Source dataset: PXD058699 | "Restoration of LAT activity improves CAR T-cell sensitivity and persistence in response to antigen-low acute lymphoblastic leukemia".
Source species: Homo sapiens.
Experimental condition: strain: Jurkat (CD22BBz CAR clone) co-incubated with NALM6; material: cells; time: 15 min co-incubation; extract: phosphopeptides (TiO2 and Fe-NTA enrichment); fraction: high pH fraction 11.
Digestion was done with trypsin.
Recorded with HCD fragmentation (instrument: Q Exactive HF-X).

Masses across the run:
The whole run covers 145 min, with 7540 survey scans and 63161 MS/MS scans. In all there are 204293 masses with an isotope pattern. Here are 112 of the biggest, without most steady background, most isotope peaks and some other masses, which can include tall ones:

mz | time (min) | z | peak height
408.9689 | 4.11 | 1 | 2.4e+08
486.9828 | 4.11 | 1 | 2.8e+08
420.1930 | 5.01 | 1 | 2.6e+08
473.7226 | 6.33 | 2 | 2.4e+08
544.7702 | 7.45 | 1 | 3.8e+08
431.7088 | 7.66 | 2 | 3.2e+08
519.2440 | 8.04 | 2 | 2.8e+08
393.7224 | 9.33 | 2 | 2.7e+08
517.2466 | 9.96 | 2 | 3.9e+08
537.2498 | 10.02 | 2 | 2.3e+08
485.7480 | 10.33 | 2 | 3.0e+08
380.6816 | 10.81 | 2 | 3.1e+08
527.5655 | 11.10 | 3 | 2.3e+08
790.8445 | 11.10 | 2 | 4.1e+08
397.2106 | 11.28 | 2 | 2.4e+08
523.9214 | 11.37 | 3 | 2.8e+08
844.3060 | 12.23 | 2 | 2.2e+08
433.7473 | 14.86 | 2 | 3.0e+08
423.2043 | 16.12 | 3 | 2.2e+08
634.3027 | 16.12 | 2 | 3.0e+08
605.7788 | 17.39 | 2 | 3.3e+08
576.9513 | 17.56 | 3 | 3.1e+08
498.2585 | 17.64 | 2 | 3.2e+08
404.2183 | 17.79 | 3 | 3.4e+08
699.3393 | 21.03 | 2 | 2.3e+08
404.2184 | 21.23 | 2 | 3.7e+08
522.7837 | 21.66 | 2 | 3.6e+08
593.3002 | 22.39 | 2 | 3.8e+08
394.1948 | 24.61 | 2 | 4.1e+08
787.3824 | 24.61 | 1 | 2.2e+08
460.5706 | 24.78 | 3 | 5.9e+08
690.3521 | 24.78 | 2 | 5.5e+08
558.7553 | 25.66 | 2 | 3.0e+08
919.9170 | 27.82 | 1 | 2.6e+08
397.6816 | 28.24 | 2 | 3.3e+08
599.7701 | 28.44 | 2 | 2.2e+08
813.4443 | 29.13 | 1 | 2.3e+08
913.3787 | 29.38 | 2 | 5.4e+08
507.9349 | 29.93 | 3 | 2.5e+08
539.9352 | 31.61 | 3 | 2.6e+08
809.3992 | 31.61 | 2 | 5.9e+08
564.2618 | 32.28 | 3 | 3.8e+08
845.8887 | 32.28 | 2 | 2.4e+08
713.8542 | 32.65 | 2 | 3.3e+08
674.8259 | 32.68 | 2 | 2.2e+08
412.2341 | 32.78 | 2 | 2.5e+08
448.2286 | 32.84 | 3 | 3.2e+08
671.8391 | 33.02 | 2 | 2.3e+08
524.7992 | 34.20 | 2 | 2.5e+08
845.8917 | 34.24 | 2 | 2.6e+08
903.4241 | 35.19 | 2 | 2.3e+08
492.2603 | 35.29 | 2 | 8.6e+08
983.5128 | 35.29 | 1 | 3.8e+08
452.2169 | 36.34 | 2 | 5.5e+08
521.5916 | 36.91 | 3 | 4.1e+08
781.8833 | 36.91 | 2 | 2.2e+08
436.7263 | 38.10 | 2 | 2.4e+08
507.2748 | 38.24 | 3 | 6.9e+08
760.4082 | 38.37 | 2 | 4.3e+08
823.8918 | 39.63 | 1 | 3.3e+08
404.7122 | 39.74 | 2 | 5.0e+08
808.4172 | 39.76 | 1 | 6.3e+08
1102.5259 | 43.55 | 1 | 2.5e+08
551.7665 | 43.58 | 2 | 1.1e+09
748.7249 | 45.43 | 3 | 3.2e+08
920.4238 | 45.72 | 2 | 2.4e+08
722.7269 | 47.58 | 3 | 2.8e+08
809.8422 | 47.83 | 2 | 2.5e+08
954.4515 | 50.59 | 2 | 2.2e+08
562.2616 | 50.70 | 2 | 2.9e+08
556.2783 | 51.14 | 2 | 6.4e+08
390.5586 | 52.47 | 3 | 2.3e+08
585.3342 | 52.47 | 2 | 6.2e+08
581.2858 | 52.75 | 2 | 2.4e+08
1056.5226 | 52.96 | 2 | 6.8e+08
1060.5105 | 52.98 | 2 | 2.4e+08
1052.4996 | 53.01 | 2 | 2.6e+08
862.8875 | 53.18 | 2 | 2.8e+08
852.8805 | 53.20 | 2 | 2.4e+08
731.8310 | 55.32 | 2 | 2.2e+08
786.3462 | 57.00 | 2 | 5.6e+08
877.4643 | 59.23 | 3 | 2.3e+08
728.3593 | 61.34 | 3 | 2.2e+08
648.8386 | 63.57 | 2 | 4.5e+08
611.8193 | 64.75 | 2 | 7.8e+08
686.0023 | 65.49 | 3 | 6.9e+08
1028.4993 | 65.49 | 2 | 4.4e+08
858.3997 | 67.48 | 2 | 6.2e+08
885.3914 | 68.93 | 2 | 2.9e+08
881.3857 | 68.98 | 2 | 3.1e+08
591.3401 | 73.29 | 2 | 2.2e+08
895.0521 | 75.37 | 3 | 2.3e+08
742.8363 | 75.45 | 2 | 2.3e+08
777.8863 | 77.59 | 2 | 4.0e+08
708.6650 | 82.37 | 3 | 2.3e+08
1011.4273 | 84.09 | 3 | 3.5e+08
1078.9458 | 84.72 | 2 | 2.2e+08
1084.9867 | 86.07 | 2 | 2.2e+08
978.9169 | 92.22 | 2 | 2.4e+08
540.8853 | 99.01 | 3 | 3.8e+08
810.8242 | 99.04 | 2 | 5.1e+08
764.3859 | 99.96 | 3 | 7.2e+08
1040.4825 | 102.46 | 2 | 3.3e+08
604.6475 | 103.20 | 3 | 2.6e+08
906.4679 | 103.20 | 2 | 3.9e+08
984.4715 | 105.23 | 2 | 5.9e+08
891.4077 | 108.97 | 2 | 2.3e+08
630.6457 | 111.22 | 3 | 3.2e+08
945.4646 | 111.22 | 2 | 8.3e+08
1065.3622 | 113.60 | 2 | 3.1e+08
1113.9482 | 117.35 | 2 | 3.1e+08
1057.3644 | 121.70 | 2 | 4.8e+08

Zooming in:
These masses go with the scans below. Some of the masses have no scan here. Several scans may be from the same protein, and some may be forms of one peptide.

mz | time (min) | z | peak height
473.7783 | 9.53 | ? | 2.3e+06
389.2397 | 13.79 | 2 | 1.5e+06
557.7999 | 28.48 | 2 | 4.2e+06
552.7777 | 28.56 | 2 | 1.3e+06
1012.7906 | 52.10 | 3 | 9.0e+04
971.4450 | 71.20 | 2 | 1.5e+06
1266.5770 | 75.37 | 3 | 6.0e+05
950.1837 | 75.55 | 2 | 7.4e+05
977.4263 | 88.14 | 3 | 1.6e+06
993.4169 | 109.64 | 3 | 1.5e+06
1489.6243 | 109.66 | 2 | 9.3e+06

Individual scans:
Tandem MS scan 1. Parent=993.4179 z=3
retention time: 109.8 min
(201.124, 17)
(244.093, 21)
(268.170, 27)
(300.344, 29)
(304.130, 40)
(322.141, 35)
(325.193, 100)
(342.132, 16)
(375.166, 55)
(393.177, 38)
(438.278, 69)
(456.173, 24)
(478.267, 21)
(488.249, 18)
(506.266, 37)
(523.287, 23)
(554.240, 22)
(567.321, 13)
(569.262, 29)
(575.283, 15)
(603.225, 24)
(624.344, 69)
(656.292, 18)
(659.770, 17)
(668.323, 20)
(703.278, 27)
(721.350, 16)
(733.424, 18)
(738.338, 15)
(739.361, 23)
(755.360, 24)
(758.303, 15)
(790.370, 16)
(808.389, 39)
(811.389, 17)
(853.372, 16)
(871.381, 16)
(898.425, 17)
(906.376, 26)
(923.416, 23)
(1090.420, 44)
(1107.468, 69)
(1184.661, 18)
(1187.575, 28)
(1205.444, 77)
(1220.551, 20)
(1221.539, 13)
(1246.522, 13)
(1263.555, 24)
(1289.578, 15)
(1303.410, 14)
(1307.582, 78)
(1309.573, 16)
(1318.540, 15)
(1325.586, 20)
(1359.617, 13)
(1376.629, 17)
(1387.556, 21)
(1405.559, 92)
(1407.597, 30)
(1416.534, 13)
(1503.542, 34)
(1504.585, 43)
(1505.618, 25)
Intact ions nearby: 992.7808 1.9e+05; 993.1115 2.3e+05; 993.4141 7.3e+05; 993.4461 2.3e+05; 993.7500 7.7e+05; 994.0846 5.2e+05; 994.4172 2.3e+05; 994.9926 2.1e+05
Likeliest peptide: GYTALSQSPDENLVSLDS(ph)DS(ph)DGELGSR(+6), almost certain
Protein: Protein FAM219B (FAM219B, Q5XKK7)
Fragment annotation:
201.12 internal-LS
244.09 internal-EN
268.17 y2
304.13 b3-H2O
322.14 b3
325.19 y3
342.13 internal-PDE
375.17 b4-H2O
393.18 b4
438.28 y4
456.17 internal-PDEN
478.27 a5
488.25 b5-H2O
506.27 b5
567.32 y5
569.26 internal-PDENL
575.28 b6-H2O
603.23 y11-H3PO4^2+
624.34 y6
659.77 y12-H3PO4^2+
668.32 internal-PDENLV
703.28 y13-H3PO4^2+
721.35 b7
739.36 y7
790.37 b8-H2O
808.39 b8
906.38 y8
923.42 y9-H3PO4
1090.42 y10-H3PO4
1205.44 y11-H3PO4
1246.52 b12-NH3
1263.56 b12
1303.41 y11
1318.54 y12-H3PO4
1359.62 b13-NH3
1376.63 b13
1405.56 y13-H3PO4
1503.54 y13

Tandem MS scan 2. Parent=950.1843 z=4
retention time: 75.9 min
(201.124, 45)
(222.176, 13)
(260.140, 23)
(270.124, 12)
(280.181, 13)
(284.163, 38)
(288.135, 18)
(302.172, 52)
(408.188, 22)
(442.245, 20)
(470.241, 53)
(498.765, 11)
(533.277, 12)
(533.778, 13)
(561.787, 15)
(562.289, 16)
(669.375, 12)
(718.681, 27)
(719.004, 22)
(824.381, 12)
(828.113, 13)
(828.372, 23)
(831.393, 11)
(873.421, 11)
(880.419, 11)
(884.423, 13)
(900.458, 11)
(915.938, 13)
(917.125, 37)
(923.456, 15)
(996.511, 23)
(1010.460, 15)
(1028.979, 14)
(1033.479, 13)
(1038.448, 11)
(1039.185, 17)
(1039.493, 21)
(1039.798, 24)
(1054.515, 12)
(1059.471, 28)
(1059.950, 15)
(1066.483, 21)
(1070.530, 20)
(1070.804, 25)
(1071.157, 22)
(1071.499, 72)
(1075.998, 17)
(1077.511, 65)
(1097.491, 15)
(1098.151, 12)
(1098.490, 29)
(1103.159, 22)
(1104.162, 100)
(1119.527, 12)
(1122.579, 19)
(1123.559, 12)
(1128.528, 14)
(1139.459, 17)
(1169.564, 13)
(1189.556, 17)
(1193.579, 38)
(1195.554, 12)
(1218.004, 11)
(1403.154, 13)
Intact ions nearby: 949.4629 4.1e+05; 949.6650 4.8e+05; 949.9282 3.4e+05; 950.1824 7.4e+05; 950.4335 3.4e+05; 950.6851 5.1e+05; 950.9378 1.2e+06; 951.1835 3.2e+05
Likeliest peptide: SLTWPPSGS(ph)PSHAGTTPPENGLSEHPC(cam)ETEQINAK(+4), about even or SLTWPPS(ph)GSPSHAGTTPPENGLSEHPC(cam)ETEQINAK(+4), less likely or SLTWPPSGSPSHAGTT(ph)PPENGLSEHPC(cam)ETEQINAK(+4), less likely or SLTWPPSGSPS(ph)HAGTTPPENGLSEHPC(cam)ETEQINAK(+4), less likely
Positional isomers that this scan does not fully resolve.
Protein: Nuclear autoantigen Sp-100 (SP100, P23497)
Fragment annotation (best match):
201.12 b2
222.18 y2
284.16 b3-H2O
302.17 b3
470.24 b4-H2O
718.68 y19^3+
915.94 y16^2+
1028.98 y18^2+
1077.51 y19^2+
1104.16 y31^3+
1119.53 y20-NH3^2+
1193.58 y10
1403.15 y26^2+

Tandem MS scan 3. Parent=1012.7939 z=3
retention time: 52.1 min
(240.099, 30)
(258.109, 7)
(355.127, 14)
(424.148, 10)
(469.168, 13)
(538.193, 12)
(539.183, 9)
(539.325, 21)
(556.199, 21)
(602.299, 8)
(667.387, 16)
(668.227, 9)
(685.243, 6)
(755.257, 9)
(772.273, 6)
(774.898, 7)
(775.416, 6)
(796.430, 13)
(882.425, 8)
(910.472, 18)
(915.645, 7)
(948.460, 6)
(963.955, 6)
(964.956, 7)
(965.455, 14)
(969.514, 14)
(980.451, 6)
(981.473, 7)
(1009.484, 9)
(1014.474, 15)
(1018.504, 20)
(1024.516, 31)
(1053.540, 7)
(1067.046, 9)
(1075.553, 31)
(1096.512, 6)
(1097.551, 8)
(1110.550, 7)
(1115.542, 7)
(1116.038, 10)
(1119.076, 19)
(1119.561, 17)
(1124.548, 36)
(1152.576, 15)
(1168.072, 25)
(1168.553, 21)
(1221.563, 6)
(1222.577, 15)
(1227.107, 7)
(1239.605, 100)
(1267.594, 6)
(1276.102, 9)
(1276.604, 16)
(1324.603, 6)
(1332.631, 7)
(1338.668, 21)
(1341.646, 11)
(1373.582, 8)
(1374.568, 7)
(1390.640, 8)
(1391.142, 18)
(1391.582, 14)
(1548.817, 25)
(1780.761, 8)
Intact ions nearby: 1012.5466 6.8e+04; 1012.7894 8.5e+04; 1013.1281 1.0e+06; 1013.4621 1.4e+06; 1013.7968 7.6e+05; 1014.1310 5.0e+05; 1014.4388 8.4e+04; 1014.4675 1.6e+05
Likeliest peptide: EQDNSESPNGR(+6)TS(ph)PLVSQNNEQGSTLR(+6), more likely than not or EQDNSESPNGR(+6)T(ph)SPLVSQNNEQGSTLR(+6), less likely
Positional isomers that this scan does not fully resolve.
Protein: Probable JmjC domain-containing histone demethylation protein 2C (JMJD1C, Q15652)
Fragment annotation (best match):
240.10 b2-H2O
258.11 b2
355.13 b3-H2O
469.17 b4-H2O
539.33 y5
556.20 b5-H2O
667.39 y6
685.24 b6-H2O
772.27 b7-H2O
796.43 y7
910.47 y8
969.51 y18-H3PO4^2+
981.47 y17-NH3^2+
1018.50 y18^2+
1024.52 y9
1115.54 y20-NH3^2+
1116.04 y20-NH3^2+ iso1
1152.58 y10
1222.58 y11-NH3
1239.61 y11
1332.63 y24^2+
1338.67 y12
1548.82 y14
1780.76 b16-NH3

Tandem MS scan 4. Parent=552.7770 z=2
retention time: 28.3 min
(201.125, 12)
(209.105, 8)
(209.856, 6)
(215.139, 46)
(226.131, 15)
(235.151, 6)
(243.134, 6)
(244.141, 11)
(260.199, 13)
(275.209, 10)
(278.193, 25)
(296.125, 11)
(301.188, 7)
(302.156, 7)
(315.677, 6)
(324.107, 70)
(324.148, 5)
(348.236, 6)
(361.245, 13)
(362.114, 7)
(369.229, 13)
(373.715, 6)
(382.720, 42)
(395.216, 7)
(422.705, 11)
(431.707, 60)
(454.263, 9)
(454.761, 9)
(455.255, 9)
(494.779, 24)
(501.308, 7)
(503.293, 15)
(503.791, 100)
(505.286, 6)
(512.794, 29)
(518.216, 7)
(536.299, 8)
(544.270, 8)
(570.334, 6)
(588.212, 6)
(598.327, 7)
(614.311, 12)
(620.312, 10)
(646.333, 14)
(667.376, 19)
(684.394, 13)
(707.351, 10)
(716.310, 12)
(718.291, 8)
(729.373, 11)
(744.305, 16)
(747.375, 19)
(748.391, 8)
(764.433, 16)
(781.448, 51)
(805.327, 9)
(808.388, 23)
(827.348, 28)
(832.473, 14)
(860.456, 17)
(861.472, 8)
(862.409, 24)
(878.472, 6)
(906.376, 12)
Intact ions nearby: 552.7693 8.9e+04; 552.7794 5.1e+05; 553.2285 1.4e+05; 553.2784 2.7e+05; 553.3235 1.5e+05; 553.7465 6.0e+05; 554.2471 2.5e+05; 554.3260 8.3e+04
Likeliest peptide: RS(ph)PPPETIK, almost certain
Protein: Probable JmjC domain-containing histone demethylation protein 2C (JMJD1C, Q15652)
Fragment annotation:
215.14 internal-TI
226.13 b2-H3PO4
260.20 y2
324.11 b2
361.25 y3
362.11 internal-S(ph)PP
503.79 p-H3PO4^2+
518.22 b4
646.33 b6-H3PO4
684.39 y6
716.31 a6
744.31 b6
747.38 b7-H3PO4
781.45 y7
827.35 b7-H2O

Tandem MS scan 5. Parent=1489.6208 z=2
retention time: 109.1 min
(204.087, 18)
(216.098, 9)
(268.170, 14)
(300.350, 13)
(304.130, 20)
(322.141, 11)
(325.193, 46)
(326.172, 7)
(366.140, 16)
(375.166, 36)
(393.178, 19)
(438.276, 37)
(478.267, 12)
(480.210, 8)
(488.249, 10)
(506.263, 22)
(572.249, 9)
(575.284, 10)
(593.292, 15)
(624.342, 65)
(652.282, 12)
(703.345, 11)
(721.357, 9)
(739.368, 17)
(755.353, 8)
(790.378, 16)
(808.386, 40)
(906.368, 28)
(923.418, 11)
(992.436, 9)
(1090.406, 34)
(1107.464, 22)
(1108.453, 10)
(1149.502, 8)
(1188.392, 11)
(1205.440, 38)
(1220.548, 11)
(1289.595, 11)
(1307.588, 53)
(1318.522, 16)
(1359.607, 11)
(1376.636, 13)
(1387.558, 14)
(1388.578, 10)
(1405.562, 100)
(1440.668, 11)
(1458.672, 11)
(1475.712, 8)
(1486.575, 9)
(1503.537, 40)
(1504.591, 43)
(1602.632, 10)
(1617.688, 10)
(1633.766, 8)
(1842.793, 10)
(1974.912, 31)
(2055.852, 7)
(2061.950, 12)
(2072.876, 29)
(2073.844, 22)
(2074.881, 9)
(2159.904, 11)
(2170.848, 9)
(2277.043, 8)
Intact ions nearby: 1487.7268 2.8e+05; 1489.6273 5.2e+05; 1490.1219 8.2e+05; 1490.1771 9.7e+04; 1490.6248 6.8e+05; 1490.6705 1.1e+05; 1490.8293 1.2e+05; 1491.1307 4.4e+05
The same neutral mass as scan 1, in a different charge state. Recurring here: scan 1's b13, y2, y3, y4, y6, y7, y8 and y13.
Likeliest peptide: GYTALSQSPDENLVSLDS(ph)DS(ph)DGELGSR(+6), almost certain
Protein: Protein FAM219B (FAM219B, Q5XKK7)
Fragment annotation:
216.10 internal-SQ
268.17 y2
304.13 b3-H2O
322.14 b3
325.19 y3
375.17 b4-H2O
393.18 b4
438.28 y4
478.27 a5
488.25 b5-H2O
506.26 b5
575.28 b6-H2O
593.29 b6
624.34 y6
703.35 b7-H2O
721.36 b7
739.37 y7
790.38 b8-H2O
808.39 b8
906.37 y8
923.42 y9-H3PO4
1090.41 y10-H3PO4
1149.50 b11
1188.39 y10
1205.44 y11-H3PO4
1318.52 y12-H3PO4
1359.61 b13-NH3
1376.64 b13
1405.56 y13-H3PO4
1458.67 b14-NH3
1475.71 b14
1503.54 y13
1974.91 b19-H3PO4
2055.85 b19-NH3
2072.88 b19
2159.90 y20-H3PO4
2170.85 y19

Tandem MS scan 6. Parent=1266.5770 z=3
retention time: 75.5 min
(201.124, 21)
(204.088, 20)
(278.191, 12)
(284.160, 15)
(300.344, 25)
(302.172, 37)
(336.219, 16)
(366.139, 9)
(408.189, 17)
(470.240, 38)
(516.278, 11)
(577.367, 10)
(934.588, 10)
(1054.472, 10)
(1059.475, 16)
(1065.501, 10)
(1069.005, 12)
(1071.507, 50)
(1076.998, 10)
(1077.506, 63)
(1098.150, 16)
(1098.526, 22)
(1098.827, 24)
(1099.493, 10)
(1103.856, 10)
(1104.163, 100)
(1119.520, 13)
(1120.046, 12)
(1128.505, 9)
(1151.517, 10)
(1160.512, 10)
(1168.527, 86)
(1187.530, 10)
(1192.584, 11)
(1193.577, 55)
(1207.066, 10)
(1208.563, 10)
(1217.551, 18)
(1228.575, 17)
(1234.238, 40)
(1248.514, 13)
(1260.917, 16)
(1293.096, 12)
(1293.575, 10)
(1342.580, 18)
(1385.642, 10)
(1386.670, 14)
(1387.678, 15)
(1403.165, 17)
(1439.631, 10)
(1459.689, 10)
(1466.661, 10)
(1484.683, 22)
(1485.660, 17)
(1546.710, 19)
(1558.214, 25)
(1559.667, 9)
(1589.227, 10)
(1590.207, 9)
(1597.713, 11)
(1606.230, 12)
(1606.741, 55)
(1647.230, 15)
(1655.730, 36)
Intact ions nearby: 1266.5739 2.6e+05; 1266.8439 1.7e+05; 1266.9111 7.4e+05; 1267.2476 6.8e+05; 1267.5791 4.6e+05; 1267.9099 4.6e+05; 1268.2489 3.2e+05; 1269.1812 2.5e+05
Likeliest peptide: SLTWPPSGS(ph)PSHAGTTPPENGLSEHPC(cam)ETEQINAK(+4), more likely than not or SLTWPPS(ph)GSPSHAGTTPPENGLSEHPC(cam)ETEQINAK(+4), less likely
Positional isomers that this scan does not fully resolve.
Protein: Nuclear autoantigen Sp-100 (SP100, P23497)
Fragment annotation (best match):
201.12 b2
284.16 b3-H2O
302.17 b3
336.22 y3
470.24 b4-H2O
577.37 y5
1069.01 y19-NH3^2+
1077.51 y19^2+
1119.52 y20-NH3^2+
1193.58 y10
1207.07 y22^2+
1342.58 b26-H2O^2+
1403.17 y26^2+
1459.69 y12
1546.71 y13
1558.21 y30-H3PO4^2+
1606.74 y31-H3PO4^2+
1647.23 y31-NH3^2+
1655.73 y31^2+

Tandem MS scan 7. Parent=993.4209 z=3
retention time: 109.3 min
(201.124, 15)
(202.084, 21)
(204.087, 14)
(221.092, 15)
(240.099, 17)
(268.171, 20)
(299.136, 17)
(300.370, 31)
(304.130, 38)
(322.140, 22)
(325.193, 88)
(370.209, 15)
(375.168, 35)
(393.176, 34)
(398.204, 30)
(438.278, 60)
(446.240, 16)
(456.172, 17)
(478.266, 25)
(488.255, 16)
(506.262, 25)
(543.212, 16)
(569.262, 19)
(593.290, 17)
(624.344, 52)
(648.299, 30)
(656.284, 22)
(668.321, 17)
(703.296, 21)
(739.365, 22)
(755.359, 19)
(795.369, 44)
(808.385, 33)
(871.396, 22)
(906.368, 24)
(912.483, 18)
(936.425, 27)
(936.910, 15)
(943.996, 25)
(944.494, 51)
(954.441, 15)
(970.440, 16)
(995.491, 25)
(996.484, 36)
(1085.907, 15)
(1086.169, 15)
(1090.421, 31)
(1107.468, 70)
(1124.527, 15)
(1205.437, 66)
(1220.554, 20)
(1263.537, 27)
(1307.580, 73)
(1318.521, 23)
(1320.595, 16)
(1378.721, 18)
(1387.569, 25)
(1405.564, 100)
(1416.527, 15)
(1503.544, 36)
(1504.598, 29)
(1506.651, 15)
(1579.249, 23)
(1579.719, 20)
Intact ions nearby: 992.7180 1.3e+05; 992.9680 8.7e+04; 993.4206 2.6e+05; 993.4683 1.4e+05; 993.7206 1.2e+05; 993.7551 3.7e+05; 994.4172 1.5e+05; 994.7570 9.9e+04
The same precursor as scan 1 and at about the same time. The peaks in common include scan 1's b12, y2, y3, y4, y6, y7, y8 and y13.
Likeliest peptide: GYTALSQSPDENLVSLDS(ph)DS(ph)DGELGSR(+6), almost certain
Protein: Protein FAM219B (FAM219B, Q5XKK7)
Fragment annotation:
201.12 internal-LS
221.09 b2
268.17 y2
304.13 b3-H2O
322.14 b3
325.19 y3
375.17 b4-H2O
393.18 b4
438.28 y4
456.17 internal-PDEN
478.27 a5
488.26 b5-H2O
506.26 b5
569.26 internal-PDENL
593.29 b6
624.34 y6
668.32 internal-PDENLV
739.37 y7
808.39 b8
906.37 y8
1090.42 y10-H3PO4
1205.44 y11-H3PO4
1263.54 b12
1318.52 y12-H3PO4
1405.56 y13-H3PO4
1503.54 y13

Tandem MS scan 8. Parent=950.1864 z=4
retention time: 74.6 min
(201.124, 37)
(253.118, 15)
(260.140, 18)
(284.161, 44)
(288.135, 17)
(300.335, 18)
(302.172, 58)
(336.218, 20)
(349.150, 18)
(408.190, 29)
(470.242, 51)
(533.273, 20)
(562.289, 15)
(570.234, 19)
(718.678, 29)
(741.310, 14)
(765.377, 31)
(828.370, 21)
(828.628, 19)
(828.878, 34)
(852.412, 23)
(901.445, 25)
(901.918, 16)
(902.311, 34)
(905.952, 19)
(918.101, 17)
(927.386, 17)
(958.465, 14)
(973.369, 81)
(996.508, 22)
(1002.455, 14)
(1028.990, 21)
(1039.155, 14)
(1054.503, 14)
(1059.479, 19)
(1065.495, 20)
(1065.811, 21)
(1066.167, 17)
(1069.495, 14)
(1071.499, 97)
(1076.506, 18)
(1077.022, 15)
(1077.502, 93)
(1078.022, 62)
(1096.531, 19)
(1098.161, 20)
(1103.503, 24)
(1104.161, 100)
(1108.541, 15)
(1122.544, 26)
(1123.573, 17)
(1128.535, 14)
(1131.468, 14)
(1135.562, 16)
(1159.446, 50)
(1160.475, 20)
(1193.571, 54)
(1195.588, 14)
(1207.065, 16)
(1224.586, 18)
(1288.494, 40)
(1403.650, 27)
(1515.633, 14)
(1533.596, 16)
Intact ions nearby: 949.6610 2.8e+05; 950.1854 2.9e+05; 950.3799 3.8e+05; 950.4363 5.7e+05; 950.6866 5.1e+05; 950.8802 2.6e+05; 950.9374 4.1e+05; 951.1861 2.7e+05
Likeliest peptide: SLTWPPSGS(ph)PSHAGTTPPENGLSEHPC(cam)ETEQINAK(+4), about even or SLTWPPSGSPS(ph)HAGTTPPENGLSEHPC(cam)ETEQINAK(+4), less likely or SLTWPPS(ph)GSPSHAGTTPPENGLSEHPC(cam)ETEQINAK(+4), less likely
Positional isomers that this scan does not fully resolve.
Protein: Nuclear autoantigen Sp-100 (SP100, P23497)
Fragment annotation (best match):
201.12 b2
284.16 b3-H2O
302.17 b3
336.22 y3
470.24 b4-H2O
718.68 y19^3+
1028.99 y18^2+
1077.50 y19^2+
1096.53 y9
1104.16 y31^3+
1193.57 y10
1207.07 y22^2+

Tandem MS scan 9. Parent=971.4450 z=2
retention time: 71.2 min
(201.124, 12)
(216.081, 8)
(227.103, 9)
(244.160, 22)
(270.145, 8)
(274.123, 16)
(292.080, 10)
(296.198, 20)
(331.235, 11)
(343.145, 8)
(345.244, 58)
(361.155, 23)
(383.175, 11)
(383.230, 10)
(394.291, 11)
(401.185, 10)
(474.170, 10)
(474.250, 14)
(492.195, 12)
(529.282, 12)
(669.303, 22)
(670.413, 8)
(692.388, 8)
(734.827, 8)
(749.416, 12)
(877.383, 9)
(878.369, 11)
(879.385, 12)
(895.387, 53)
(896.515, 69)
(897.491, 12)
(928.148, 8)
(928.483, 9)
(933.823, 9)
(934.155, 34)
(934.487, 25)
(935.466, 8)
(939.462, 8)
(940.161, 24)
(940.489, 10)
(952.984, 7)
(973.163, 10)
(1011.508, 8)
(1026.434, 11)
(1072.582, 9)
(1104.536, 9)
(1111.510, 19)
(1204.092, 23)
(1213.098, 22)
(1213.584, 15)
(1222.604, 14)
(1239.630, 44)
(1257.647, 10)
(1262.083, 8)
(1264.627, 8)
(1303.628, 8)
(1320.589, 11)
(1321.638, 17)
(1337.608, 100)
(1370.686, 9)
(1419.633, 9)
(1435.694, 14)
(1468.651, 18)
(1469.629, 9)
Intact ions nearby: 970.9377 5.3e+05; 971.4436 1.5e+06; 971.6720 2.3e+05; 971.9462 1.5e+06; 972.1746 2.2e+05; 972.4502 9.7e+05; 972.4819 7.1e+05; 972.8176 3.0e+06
Likeliest peptide: ISLC(cam)MPESQQQNT(ph)PPK(+4), more likely than not
Protein: Probable JmjC domain-containing histone demethylation protein 2C (JMJD1C, Q15652), if the peptide is right
Fragment annotation:
201.12 b2
296.20 b3-H2O
343.15 internal-SLC(cam)-H2O
345.24 y3
361.16 internal-SLC(cam)
492.20 internal-SLC(cam)M
669.30 y11^2+
734.83 y12^2+
879.39 y7-NH3
1111.51 y9
1239.63 y11-H3PO4
1320.59 y11-NH3
1337.61 y11
1468.65 y12

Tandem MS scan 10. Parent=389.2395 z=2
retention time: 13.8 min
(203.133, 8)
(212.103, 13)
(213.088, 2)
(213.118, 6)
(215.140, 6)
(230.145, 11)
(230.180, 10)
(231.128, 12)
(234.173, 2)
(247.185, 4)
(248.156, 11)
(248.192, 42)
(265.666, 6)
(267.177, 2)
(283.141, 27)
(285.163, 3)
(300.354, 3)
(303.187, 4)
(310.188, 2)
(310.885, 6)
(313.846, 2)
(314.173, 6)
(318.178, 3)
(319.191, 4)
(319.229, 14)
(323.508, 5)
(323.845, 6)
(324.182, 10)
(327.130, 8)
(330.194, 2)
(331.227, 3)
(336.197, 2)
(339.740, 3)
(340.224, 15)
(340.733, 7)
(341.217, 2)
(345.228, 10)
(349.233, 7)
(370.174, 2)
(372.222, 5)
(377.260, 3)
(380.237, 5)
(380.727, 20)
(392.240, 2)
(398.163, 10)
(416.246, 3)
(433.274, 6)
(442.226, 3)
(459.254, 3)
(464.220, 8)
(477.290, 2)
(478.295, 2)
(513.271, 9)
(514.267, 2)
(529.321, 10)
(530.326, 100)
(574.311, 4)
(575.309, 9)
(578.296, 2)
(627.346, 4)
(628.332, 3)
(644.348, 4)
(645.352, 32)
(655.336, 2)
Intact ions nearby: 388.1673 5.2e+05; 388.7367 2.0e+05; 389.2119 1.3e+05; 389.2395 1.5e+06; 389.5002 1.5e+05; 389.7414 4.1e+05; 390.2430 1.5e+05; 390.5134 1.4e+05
Likeliest peptide: K(+4)DPNAPK(+4), almost certain
Protein: Nuclear autoantigen Sp-100 (SP100, P23497) (or a close relative)
Fragment annotation:
212.10 internal-PN
213.09 internal-DP
230.15 b2-H2O
230.18 y2-H2O
231.13 b2-NH3
248.16 b2
248.19 y2
265.67 y5^2+
283.14 internal-PNA
314.17 b6^2+
319.23 y3
327.13 internal-DPN
380.24 p-H2O^2+
380.73 p-NH3^2+
416.25 y4-NH3
433.27 y4
442.23 b4-NH3
459.25 b4
530.33 y5
627.35 b6
628.33 y6-NH3
645.35 y6

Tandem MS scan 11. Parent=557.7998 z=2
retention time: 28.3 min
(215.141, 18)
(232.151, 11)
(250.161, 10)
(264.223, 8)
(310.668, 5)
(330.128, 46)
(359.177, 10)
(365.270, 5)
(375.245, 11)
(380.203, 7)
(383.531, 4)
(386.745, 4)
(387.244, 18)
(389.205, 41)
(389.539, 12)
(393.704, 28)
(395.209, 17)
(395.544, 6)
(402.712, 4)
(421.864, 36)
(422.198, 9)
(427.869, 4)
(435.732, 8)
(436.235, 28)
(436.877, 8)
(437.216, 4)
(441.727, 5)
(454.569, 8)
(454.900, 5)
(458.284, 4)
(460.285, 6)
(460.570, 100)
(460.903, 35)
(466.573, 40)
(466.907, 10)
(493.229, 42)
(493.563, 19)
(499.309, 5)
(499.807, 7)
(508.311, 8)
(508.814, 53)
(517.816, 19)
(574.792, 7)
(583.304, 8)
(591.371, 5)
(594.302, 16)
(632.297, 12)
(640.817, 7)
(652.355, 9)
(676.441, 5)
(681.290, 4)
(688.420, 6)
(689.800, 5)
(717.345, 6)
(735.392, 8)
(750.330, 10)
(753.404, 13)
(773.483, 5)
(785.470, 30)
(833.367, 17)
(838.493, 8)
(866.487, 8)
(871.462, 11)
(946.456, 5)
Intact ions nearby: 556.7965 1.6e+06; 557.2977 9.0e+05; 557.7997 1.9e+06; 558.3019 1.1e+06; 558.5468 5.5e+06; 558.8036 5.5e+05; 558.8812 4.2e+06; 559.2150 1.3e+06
Likeliest peptide: R(+6)S(ph)PPPETIK(+4), almost certain
Protein: Probable JmjC domain-containing histone demethylation protein 2C (JMJD1C, Q15652)
Fragment annotation:
232.15 b2-H3PO4
264.22 y2
330.13 b2
365.27 y3
508.81 p-H3PO4^2+
591.37 y5
652.36 b6-H3PO4
688.42 y6
750.33 b6
753.40 b7-H3PO4
785.47 y7
833.37 b7-H2O
866.49 b8-H3PO4
946.46 b8-H2O

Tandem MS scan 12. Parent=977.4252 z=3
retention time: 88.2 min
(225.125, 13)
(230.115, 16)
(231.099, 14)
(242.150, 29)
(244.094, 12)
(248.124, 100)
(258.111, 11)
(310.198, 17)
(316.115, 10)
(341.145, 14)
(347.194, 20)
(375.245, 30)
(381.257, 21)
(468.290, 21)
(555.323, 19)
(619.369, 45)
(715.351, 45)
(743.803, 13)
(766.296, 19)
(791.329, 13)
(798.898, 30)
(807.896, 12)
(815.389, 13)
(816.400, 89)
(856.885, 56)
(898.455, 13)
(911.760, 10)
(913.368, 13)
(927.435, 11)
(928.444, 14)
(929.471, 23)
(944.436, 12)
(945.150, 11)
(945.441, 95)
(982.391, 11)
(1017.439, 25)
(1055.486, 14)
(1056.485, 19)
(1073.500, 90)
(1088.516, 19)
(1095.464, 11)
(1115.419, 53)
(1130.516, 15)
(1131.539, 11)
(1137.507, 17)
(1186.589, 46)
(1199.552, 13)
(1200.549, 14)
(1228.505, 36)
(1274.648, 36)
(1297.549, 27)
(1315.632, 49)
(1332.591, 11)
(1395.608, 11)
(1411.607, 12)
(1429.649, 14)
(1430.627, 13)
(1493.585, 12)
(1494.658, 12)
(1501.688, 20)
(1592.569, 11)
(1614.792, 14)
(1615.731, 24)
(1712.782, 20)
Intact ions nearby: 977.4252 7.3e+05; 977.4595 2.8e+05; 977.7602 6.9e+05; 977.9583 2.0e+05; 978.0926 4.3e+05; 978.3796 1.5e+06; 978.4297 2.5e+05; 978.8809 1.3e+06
Likeliest peptide: R(+6)FS(ph)SSDFSDLSNGEELQETC(cam)SSSLR(+6), about even or R(+6)FSS(ph)SDFSDLSNGEELQETC(cam)SSSLR(+6), less likely or R(+6)FSSS(ph)DFSDLSNGEELQETC(cam)SSSLR(+6), less likely
Positional isomers that this scan does not fully resolve.
Protein: Nuclear autoantigen Sp-100 (SP100, P23497)
Fragment annotation (best match):
230.12 internal-QE-CO
231.10 internal-ET
242.15 internal-LQ
258.11 internal-QE
310.20 b2
316.12 internal-GEE
381.26 y3
468.29 y4
555.32 y5
715.35 y6
743.80 b13^2+
766.30 b6
815.39 b7-H3PO4
816.40 y7
913.37 b7
927.44 y8-H2O
944.44 b17-H3PO4^2+
945.44 y8
982.39 b8-H2O
1017.44 b9-H3PO4
1055.49 y9-H2O
1056.49 y9-NH3
1073.50 y9
1115.42 b9
1130.52 b10-H3PO4
1186.59 y10
1228.51 b10
1315.63 y11
1501.69 y13
1615.73 y14

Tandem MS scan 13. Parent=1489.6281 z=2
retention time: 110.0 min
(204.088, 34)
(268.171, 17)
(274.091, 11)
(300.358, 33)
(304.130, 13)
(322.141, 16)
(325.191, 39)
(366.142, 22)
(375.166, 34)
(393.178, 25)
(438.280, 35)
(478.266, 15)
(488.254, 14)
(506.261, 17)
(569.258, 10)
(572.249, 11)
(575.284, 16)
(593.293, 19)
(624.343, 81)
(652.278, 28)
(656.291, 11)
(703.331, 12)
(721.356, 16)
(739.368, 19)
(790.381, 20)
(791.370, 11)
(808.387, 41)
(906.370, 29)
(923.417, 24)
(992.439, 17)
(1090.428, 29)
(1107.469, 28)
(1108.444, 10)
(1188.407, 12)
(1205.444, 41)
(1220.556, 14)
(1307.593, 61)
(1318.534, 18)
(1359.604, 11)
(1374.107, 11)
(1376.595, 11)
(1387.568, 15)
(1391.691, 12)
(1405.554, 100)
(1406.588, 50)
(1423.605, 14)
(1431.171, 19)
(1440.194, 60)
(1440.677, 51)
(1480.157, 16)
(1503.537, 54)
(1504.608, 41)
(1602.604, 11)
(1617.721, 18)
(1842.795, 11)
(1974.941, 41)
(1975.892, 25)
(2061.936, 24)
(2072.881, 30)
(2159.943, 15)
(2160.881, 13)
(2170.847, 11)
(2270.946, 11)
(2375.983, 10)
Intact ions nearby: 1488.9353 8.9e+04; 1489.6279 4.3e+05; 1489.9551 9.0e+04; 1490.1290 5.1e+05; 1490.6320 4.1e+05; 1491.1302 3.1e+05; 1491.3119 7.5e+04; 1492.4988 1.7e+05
The same neutral mass as scan 7, at another charge. Shared peaks include scan 7's b8, y2, y3, y4, y6, y7, y8 and y13.
Likeliest peptide: GYTALSQSPDENLVSLDS(ph)DS(ph)DGELGSR(+6), almost certain
Protein: Protein FAM219B (FAM219B, Q5XKK7)
Fragment annotation:
268.17 y2
304.13 b3-H2O
322.14 b3
325.19 y3
375.17 b4-H2O
393.18 b4
438.28 y4
478.27 a5
488.25 b5-H2O
506.26 b5
569.26 internal-PDENL
575.28 b6-H2O
593.29 b6
624.34 y6
721.36 b7
739.37 y7
790.38 b8-H2O
791.37 b8-NH3
808.39 b8
906.37 y8
923.42 y9-H3PO4
1090.43 y10-H3PO4
1188.41 y10
1205.44 y11-H3PO4
1318.53 y12-H3PO4
1359.60 b13-NH3
1405.55 y13-H3PO4
1503.54 y13
1504.61 y14-H3PO4
1602.60 y14
1617.72 y15-H3PO4
2072.88 b19
2159.94 y20-H3PO4
2170.85 y19

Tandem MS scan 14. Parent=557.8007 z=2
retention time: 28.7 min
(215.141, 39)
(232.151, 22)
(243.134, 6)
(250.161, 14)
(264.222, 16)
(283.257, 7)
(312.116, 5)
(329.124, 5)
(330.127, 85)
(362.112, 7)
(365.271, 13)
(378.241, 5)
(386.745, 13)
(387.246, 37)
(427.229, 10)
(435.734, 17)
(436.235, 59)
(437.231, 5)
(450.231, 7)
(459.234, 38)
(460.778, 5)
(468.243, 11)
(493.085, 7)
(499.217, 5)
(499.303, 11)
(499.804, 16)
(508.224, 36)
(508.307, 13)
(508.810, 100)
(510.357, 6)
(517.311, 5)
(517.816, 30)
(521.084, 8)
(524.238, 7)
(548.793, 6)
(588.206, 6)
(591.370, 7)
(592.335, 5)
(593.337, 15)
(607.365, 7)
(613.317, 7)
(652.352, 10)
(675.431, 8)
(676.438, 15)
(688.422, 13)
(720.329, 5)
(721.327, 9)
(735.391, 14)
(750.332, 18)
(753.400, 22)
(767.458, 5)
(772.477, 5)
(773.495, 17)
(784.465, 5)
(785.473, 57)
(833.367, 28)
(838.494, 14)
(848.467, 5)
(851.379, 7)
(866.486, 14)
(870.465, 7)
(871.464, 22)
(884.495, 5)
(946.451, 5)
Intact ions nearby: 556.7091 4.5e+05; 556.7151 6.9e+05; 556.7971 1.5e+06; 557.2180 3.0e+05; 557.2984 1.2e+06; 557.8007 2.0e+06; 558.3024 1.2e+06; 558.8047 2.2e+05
The same precursor as scan 11 and at about the same time. Recurring here: scan 11's b2, b6, y2, y3, y5, y6 and y7.
Likeliest peptide: R(+6)S(ph)PPPETIK(+4), almost certain
Protein: Probable JmjC domain-containing histone demethylation protein 2C (JMJD1C, Q15652)
Fragment annotation:
215.14 internal-TI
232.15 b2-H3PO4
264.22 y2
312.12 b2-H2O
330.13 b2
362.11 internal-S(ph)PP
365.27 y3
508.81 p-H3PO4^2+
524.24 b4
548.79 p-H2O^2+
591.37 y5
652.35 b6-H3PO4
688.42 y6
750.33 b6
753.40 b7-H3PO4
767.46 y7-H2O
785.47 y7
833.37 b7-H2O
851.38 b7
866.49 b8-H3PO4
946.45 b8-H2O

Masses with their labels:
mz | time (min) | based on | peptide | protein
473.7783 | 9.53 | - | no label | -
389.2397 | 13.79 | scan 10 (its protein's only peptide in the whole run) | K(+4)DPNAPK(+4) | SP100 (or a close relative) (rests on one peptide)
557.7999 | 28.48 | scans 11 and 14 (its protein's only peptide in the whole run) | R(+6)S(ph)PPPETIK(+4) | JMJD1C (rests on one peptide)
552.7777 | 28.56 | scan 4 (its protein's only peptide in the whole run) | RS(ph)PPPETIK | JMJD1C (rests on one peptide)
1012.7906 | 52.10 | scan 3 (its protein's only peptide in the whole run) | EQDNSESPNGR(+6)TS(ph)PLVSQNNEQGSTLR(+6) (site uncertain) | JMJD1C (rests on one peptide)
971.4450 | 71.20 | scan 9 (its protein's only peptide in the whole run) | ISLC(cam)MPESQQQNT(ph)PPK(+4) (uncertain) | JMJD1C, if the peptide is right (rests on one peptide)
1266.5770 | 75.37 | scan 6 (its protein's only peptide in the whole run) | SLTWPPSGS(ph)PSHAGTTPPENGLSEHPC(cam)ETEQINAK(+4) (site uncertain) | SP100 (rests on one peptide)
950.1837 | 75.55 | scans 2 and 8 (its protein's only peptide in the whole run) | SLTWPPSGS(ph)PSHAGTTPPENGLSEHPC(cam)ETEQINAK(+4) (site uncertain) | SP100 (rests on one peptide)
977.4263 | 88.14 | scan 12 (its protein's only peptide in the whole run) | R(+6)FS(ph)SSDFSDLSNGEELQETC(cam)SSSLR(+6) (site uncertain) | SP100 (rests on one peptide)
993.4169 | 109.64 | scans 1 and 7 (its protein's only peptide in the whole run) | GYTALSQSPDENLVSLDS(ph)DS(ph)DGELGSR(+6) | FAM219B (rests on one peptide)
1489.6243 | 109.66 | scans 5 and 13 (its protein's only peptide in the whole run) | GYTALSQSPDENLVSLDS(ph)DS(ph)DGELGSR(+6) | FAM219B (rests on one peptide)

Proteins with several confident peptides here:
- Scans 2, 6, 8, 10 and 12: 3 peptides of Nuclear autoantigen Sp-100 (SP100, P23497). These scans cover residues 183-217, 449-473 and 764-770 of its 879 residues. 1 of the peptides could also come from a close relative.
- Scans 3, 4, 11 and 14: 2 peptides of Probable JmjC domain-containing histone demethylation protein 2C (JMJD1C, Q15652). These scans cover residues 616-624 and 2041-2067 of its 2540 residues. Scan 9 may belong here too.